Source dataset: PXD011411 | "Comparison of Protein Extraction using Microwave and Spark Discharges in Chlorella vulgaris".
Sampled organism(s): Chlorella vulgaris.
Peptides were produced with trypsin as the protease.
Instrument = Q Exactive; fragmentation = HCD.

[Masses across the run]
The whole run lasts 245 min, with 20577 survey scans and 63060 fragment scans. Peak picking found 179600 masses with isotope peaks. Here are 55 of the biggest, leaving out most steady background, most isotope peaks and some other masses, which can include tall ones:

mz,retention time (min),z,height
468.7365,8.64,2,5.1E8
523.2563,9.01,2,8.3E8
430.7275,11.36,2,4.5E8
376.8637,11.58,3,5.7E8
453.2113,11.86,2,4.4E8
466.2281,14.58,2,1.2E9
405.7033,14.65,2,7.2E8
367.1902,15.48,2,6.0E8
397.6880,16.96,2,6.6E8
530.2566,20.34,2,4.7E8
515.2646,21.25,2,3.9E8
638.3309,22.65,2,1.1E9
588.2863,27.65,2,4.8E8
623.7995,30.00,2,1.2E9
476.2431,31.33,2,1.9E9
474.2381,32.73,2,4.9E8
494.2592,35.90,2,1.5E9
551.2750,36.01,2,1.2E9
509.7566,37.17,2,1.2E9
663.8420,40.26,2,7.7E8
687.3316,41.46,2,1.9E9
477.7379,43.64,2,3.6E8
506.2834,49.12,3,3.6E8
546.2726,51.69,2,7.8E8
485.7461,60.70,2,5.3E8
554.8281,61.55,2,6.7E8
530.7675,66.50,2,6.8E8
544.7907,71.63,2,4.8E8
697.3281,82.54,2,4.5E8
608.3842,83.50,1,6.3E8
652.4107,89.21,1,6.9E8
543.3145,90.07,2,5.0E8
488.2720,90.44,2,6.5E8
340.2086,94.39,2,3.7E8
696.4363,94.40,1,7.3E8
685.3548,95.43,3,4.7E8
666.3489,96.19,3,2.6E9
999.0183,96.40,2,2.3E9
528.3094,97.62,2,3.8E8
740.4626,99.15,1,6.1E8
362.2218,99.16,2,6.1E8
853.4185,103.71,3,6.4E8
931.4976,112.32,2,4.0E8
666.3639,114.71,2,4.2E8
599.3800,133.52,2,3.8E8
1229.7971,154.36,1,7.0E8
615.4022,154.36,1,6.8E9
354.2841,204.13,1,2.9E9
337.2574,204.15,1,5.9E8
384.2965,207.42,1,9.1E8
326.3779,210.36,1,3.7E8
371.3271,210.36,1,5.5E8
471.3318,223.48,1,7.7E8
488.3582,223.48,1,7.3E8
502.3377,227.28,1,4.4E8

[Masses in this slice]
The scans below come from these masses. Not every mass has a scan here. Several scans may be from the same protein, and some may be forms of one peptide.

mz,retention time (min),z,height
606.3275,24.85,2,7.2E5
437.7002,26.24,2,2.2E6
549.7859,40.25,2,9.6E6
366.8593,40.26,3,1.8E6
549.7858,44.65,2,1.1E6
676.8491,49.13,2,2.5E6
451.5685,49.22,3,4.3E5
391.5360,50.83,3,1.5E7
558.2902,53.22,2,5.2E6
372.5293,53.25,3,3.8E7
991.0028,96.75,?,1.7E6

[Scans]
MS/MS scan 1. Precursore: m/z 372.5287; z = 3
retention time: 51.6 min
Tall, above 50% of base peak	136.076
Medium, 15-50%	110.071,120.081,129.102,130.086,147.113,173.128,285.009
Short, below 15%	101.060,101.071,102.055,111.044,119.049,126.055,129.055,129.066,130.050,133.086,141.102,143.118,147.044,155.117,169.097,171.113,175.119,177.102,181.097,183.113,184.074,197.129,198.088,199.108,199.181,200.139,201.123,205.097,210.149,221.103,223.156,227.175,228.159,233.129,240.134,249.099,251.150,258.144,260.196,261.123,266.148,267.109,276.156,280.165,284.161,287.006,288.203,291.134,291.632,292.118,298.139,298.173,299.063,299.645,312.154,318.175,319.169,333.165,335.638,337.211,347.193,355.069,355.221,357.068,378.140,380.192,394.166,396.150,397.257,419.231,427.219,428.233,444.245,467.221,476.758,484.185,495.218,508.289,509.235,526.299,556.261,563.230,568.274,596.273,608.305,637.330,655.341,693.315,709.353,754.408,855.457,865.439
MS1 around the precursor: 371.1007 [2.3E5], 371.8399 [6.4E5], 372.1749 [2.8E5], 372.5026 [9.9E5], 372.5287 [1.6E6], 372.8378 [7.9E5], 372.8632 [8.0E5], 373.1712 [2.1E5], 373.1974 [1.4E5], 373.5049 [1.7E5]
Sequences that fit:
- YPTVEEHLK [99%]
Peak annotations:
- 102.055: Imm-E
- 110.071: Imm-H
- 129.102: y1-H2O
- 130.086: y1-NH3
- 136.076: Imm-Y
- 147.113: y1
- 233.129: a2
- 260.196: y2
- 261.123: b2
- 318.175: y8+++
- 319.169: y5-H2O++
- 378.140: int. EEH-H2O
- 380.192: int. EHL
- 396.150: int. EEH
- 397.257: y3
- 419.231: y7-H2O++
- 427.219: int. PTVE
- 428.233: y7++
- 476.758: y8++
- 495.218: int. VEEH
- 508.289: y4-H2O
- 509.235: int. EEHL
- 526.299: y4
- 556.261: int. PTVEE
- 637.330: y5-H2O
- 655.341: y5
- 693.315: int. PTVEEH
- 754.408: y6
- 855.457: y7

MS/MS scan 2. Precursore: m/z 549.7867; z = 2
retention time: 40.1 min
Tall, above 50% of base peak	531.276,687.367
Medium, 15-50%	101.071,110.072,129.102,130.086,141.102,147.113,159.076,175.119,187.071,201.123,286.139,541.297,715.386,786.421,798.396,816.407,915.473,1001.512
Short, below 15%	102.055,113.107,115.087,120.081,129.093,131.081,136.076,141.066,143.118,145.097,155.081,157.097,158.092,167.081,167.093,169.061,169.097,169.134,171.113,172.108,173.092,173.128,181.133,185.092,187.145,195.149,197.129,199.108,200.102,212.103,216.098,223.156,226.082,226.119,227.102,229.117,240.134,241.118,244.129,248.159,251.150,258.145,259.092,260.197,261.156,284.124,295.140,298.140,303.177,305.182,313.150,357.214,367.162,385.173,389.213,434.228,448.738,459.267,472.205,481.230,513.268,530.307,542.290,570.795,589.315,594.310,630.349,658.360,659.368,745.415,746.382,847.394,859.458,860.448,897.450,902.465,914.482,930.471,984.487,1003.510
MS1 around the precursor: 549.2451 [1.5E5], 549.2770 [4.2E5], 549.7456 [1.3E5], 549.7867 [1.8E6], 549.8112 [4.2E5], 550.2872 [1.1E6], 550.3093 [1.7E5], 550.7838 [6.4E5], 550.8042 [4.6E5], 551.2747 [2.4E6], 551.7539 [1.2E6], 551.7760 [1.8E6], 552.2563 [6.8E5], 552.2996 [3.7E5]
Sequences that fit:
- PSQAGQAGVQR [99%]
Peak annotations:
- 101.071: Imm-Q
- 157.097: a2
- 158.092: y1-NH3
- 167.081: b2-H2O
- 175.119: y1
- 185.092: b2
- 295.140: b3-H2O
- 303.177: y2
- 313.150: b3
- 367.162: b4-NH3
- 459.267: y4
- 530.307: y5
- 658.360: y6
- 715.386: y7
- 786.421: y8
- 897.450: y9-NH3
- 914.482: y9
- 984.487: y10-NH3
- 1001.512: y10

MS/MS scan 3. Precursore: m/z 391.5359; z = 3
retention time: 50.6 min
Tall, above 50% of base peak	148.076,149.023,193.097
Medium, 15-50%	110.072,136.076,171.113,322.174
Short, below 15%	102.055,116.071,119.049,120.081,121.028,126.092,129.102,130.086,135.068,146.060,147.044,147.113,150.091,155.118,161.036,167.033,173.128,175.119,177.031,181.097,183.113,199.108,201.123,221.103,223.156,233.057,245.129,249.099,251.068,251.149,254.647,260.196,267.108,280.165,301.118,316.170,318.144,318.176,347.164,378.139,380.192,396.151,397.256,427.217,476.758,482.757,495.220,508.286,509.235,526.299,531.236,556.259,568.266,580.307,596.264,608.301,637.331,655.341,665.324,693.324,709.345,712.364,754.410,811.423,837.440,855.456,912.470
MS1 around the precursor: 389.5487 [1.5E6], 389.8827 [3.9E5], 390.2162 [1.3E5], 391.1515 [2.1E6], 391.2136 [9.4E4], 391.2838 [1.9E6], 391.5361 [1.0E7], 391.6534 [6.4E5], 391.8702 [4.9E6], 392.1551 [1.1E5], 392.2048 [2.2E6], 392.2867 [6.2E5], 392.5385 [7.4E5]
Sequences that fit: no confident match

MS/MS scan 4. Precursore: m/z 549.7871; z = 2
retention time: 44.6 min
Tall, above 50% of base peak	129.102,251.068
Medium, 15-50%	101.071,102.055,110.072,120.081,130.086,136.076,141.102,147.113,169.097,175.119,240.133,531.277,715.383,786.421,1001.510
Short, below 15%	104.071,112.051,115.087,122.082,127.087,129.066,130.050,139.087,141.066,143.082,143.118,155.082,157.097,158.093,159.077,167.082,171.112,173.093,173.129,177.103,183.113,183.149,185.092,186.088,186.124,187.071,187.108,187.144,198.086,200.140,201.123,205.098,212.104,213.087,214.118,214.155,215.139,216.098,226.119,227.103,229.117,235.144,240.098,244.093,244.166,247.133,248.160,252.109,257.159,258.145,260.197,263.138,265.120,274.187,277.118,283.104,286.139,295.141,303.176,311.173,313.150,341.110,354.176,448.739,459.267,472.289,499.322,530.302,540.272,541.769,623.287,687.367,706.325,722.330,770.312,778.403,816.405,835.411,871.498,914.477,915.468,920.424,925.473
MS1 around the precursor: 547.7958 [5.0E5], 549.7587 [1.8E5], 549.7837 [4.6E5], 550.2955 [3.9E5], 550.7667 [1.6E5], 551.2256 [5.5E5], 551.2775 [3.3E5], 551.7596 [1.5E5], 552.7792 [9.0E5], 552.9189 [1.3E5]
Same precursor as scan 2, but 4 min later. Recurring here: that scan's y1, y2, y4, y5, y7, y8, y9 and y10.
Sequences that fit:
- PSQAGQAGVQR [99%]
Peak annotations:
- 101.071: Imm-Q
- 157.097: a2
- 158.093: y1-NH3
- 167.082: b2-H2O
- 175.119: y1
- 185.092: b2
- 295.141: b3-H2O
- 303.176: y2
- 313.150: b3
- 459.267: y4
- 530.302: y5
- 715.383: y7
- 786.421: y8
- 914.477: y9
- 1001.510: y10

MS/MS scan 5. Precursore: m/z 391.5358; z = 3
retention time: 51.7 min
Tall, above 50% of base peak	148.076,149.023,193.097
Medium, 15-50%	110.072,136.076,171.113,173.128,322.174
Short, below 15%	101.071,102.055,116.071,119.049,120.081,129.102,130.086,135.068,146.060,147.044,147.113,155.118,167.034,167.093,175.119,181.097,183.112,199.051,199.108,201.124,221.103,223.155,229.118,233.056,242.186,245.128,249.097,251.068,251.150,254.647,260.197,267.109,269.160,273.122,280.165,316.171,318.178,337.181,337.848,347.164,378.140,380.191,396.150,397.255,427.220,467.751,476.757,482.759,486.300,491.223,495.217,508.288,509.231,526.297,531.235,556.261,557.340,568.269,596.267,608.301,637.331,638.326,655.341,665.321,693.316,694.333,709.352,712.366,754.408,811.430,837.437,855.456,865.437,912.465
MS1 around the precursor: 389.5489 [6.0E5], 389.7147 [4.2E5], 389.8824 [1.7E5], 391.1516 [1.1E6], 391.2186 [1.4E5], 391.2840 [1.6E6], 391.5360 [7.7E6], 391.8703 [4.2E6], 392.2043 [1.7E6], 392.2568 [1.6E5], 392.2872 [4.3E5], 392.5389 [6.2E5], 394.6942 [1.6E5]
Sequences that fit: no peptide assigned

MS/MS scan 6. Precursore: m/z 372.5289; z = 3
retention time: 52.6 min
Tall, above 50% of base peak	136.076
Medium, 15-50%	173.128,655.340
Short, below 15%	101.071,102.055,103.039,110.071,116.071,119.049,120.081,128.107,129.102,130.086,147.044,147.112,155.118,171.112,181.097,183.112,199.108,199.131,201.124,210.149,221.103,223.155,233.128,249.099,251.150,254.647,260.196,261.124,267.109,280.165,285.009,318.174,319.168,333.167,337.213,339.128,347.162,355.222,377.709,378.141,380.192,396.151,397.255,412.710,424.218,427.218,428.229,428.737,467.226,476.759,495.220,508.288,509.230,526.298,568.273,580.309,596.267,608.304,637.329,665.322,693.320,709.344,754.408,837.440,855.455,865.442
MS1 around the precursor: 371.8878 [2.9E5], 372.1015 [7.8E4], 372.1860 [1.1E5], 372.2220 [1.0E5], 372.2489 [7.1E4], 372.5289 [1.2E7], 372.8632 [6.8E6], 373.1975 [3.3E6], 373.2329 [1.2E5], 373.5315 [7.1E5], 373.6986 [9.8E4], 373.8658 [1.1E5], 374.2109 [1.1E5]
The same precursor as scan 1. Shared peaks include scan 1's y3, y4, y5, y6, y7, y7++, y8++ and y8+++.
Sequences that fit:
- YPTVEEHLK [99%]
Peak annotations:
- 102.055: Imm-E
- 110.071: Imm-H
- 129.102: y1-H2O
- 130.086: y1-NH3
- 136.076: Imm-Y
- 147.112: y1
- 171.112: int. PT-CO
- 173.128: int. TV-CO
- 181.097: int. PT-H2O
- 183.112: int. TV-H2O
- 199.108: int. PT
- 199.131: y3++
- 201.124: int. TV
- 223.155: int. HL-CO
- 233.128: a2
- 249.099: int. EH-H2O
- 251.150: int. HL
- 254.647: y4-H2O++
- 260.196: y2
- 261.124: b2
- 267.109: int. EH
- 318.174: y8+++
- 319.168: y5-H2O++
- 377.709: y6++
- 378.141: int. EEH-H2O
- 380.192: int. EHL
- 396.151: int. EEH
- 397.255: y3
- 427.218: int. PTVE
- 428.229: y7++
- 476.759: y8++
- 495.220: int. VEEH
- 508.288: y4-H2O
- 526.298: y4
- 637.329: y5-H2O
- 655.340: y5
- 693.320: int. PTVEEH
- 754.408: y6
- 837.440: y7-H2O
- 855.455: y7

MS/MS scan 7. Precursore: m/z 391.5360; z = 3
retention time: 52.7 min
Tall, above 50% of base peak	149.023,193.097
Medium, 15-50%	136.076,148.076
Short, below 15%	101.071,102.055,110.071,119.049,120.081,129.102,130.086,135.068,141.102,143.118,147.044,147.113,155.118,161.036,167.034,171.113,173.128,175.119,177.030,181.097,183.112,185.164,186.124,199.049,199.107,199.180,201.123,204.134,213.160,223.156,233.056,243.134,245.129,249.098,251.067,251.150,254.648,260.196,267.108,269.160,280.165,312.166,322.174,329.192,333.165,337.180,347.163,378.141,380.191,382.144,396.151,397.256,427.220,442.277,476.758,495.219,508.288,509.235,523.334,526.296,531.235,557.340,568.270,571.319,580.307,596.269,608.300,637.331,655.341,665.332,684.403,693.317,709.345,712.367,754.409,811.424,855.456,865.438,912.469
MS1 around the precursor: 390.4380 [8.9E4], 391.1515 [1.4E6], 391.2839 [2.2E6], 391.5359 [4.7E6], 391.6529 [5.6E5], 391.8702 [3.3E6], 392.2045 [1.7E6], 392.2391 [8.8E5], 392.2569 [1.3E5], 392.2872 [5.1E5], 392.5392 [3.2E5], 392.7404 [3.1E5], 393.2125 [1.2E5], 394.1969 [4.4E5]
Compared with scan 6, the neutral mass is about 57.02 Da heavier. Shared peaks include that scan's y1, y2, y3, y4, y5, y6, y7 and y8++.
Sequences that fit:
- (cam)-YPTVEEHLK [75%]
Peak annotations:
- 102.055: Imm-E
- 110.071: Imm-H
- 129.102: y1-H2O
- 130.086: y1-NH3
- 136.076: Imm-Y
- 147.113: y1
- 193.097: a1
- 254.648: y4-H2O++
- 260.196: y2
- 378.141: int. EEH-H2O
- 380.191: int. EHL
- 396.151: int. EEH
- 397.256: y3
- 427.220: int. PTVE
- 476.758: y8++
- 495.219: int. VEEH
- 508.288: y4-H2O
- 509.235: int. EEHL
- 526.296: y4
- 637.331: y5-H2O
- 655.341: y5
- 693.317: int. PTVEEH
- 754.409: y6
- 855.456: y7

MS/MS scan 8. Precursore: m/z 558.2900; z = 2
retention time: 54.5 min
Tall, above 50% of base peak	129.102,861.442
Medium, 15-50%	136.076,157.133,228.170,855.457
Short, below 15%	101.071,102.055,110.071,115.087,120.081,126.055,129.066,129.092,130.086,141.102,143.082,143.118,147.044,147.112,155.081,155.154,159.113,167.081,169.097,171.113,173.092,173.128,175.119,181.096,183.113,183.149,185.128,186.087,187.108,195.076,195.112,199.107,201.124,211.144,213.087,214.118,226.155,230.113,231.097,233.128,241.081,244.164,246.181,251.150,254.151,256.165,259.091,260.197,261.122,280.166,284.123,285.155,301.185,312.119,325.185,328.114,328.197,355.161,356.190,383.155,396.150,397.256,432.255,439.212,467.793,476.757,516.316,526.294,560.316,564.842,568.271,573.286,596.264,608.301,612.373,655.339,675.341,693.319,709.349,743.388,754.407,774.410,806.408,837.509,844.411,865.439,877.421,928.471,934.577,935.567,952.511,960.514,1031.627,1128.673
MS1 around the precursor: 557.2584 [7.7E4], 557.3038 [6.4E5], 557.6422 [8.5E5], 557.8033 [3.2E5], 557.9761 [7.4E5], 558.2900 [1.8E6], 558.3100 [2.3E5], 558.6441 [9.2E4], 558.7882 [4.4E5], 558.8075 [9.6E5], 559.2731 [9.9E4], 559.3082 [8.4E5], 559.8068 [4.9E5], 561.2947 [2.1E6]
Same neutral mass as scan 6, at another charge, but 2 min later. The peaks in common include scan 6's y1, y2, y3, y4, y5, y6, y7 and y8++.
Sequences that fit:
- YPTVEEHLK [99%]
Peak annotations:
- 102.055: Imm-E
- 110.071: Imm-H
- 129.102: y1-H2O
- 130.086: y1-NH3
- 136.076: Imm-Y
- 147.112: y1
- 233.128: a2
- 260.197: y2
- 261.122: b2
- 396.150: int. EEH
- 397.256: y3
- 476.757: y8++
- 526.294: y4
- 655.339: y5
- 693.319: int. PTVEEH
- 754.407: y6
- 855.457: y7
- 952.511: y8

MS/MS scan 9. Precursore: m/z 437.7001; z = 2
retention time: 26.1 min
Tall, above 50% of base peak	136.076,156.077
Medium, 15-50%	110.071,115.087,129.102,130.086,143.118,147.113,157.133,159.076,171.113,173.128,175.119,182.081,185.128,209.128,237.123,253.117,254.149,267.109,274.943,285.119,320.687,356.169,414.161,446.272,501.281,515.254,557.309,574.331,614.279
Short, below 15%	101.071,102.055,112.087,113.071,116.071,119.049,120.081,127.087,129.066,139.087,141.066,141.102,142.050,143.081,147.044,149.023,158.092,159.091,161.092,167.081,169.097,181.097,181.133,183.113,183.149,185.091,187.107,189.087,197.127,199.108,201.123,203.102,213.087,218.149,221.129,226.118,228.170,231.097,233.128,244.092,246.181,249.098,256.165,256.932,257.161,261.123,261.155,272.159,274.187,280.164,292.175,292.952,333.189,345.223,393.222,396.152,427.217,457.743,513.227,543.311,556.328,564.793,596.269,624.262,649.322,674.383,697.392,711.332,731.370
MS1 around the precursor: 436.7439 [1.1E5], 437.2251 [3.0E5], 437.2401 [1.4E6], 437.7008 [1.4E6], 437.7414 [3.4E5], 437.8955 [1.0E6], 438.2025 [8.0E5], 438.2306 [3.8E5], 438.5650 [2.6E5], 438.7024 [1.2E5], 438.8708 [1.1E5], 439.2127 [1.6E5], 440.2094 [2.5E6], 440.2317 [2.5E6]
Against scan 1, this peptide measures about 241.18 Da lighter. Recurring here: that scan's b2. Moved by the same mass: that scan's y3 to 156.077 (y1 here), y4 to 285.119 (y2 here), y5 to 414.161 (y3 here), y6 to 513.227 (y4 here), y7 to 614.279 (y5 here).
Sequences that fit:
- YPTVEEH [99%]
Peak annotations:
- 102.055: Imm-E
- 110.071: Imm-H
- 136.076: Imm-Y
- 156.077: y1
- 233.128: a2
- 261.123: b2
- 267.109: y2-H2O
- 285.119: y2
- 356.169: y6++
- 396.152: y3-H2O
- 414.161: y3
- 427.217: int. PTVE
- 513.227: y4
- 596.269: y5-H2O
- 614.279: y5
- 711.332: y6

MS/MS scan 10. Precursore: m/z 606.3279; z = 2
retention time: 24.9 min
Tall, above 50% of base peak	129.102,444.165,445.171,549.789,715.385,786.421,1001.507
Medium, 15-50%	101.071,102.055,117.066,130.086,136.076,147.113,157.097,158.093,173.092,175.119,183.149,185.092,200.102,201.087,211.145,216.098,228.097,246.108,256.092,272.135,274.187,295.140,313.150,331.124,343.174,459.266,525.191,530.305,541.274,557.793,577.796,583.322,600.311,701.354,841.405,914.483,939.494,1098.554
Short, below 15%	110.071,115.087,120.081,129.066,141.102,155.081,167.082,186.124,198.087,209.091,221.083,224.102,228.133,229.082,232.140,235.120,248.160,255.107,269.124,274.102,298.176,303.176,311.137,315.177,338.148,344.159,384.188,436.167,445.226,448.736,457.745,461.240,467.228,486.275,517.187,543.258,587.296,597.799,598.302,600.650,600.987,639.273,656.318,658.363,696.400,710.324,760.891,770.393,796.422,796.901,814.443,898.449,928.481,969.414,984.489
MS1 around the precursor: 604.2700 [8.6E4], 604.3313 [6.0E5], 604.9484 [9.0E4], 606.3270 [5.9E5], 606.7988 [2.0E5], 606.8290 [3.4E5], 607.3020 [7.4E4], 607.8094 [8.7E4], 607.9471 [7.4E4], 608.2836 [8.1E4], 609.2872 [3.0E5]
Against scan 4, the neutral mass is about 113.08 Da heavier. The peaks in common include scan 4's y1, y2, y4, y5, y7, y8, y9 and y10. Moved by the same mass: scan 4's b2 to 298.176 (b3 here).
Sequences that fit:
- LPSQAGQAGVQR [99%]
Peak annotations:
- 101.071: Imm-Q
- 158.093: y1-NH3
- 175.119: y1
- 183.149: a2
- 211.145: b2
- 228.133: int. AGV
- 295.140: int. PSQ-H2O
- 298.176: b3
- 303.176: y2
- 313.150: int. PSQ
- 384.188: int. PSQA
- 457.745: y9++
- 459.266: y4
- 530.305: y5
- 541.274: y11-NH3++
- 549.789: y11++
- 658.363: y6
- 715.385: y7
- 786.421: y8
- 914.483: y9
- 984.489: y10-NH3
- 1001.507: y10
- 1098.554: y11

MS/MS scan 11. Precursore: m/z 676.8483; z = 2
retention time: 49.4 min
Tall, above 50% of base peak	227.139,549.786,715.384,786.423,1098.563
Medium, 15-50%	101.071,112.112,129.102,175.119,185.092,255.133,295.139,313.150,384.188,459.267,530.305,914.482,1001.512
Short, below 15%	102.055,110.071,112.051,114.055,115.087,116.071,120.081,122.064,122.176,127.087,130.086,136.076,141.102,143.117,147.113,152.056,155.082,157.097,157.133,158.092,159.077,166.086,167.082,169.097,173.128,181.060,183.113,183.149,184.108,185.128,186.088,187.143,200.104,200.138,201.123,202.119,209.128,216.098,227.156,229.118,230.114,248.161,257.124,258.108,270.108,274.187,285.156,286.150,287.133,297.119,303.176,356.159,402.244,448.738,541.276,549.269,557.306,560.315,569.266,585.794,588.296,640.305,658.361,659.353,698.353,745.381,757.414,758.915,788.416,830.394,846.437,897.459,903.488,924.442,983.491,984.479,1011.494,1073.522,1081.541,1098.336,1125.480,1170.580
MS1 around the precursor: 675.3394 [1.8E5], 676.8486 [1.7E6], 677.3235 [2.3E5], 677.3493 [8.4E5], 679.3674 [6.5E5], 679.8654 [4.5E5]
Compared with scan 10, this peptide measures about 141.04 Da heavier. The peaks in common include scan 10's y5, y6, y7, y8, y9, y10, y11 and y11++.
Sequences that fit:
- (+26)-DLPSQAGQAGVQR [85%]
Peak annotations:
- 101.071: Imm-Q
- 114.055: a1
- 129.102: int. GV-CO
- 157.097: int. GV
- 158.092: y1-NH3
- 167.082: int. PS-H2O
- 175.119: y1
- 185.092: int. PS
- 186.088: int. GQ
- 200.104: int. QA
- 216.098: int. SQ
- 227.139: a2
- 255.133: b2
- 257.124: int. QAG
- 285.156: int. GVQ
- 286.150: y2-NH3
- 287.133: int. SQA
- 295.139: int. PSQ-H2O
- 303.176: y2
- 313.150: int. PSQ
- 384.188: int. PSQA
- 402.244: y3
- 459.267: y4
- 530.305: y5
- 541.276: y11-NH3++
- 549.269: b5-H2O
- 549.786: y11++
- 569.266: int. PSQAGQ
- 658.361: y6
- 698.353: y7-NH3
- 715.384: y7
- 786.423: y8
- 897.459: y9-NH3
- 914.482: y9
- 983.491: y10-H2O
- 984.479: y10-NH3
- 1001.512: y10
- 1081.541: y11-NH3
- 1098.563: y11

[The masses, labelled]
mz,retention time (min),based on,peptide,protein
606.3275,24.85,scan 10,LPSQAGQAGVQR,Uncharacterized protein (A0A9D4YXY1)
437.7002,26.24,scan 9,YPTVEEH,Uncharacterized protein (A0A9D4YXY1)
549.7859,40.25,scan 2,PSQAGQAGVQR,Uncharacterized protein (A0A9D4YXY1)
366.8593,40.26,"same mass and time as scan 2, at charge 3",PSQAGQAGVQR,Uncharacterized protein (A0A9D4YXY1)
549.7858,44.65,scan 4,PSQAGQAGVQR,Uncharacterized protein (A0A9D4YXY1)
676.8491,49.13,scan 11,(+26)-DLPSQAGQAGVQR,Uncharacterized protein (A0A9D4YXY1)
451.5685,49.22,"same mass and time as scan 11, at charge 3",(+26)-DLPSQAGQAGVQR,Uncharacterized protein (A0A9D4YXY1)
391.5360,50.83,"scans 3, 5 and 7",(cam)-YPTVEEHLK (uncertain),"Uncharacterized protein (A0A9D4YXY1), if the peptide is right"
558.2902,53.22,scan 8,YPTVEEHLK,Uncharacterized protein (A0A9D4YXY1)
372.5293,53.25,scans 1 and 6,YPTVEEHLK,Uncharacterized protein (A0A9D4YXY1)
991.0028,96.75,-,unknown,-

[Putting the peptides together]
- Scans 1, 2, 4, 6, 8, 9, 10 and 11: 5 peptides of Uncharacterized protein (D9Q98_003956, A0A9D4YXY1). These scans cover residues 72-84 and 97-105 of its 138 residues. Scan 7 may belong here too.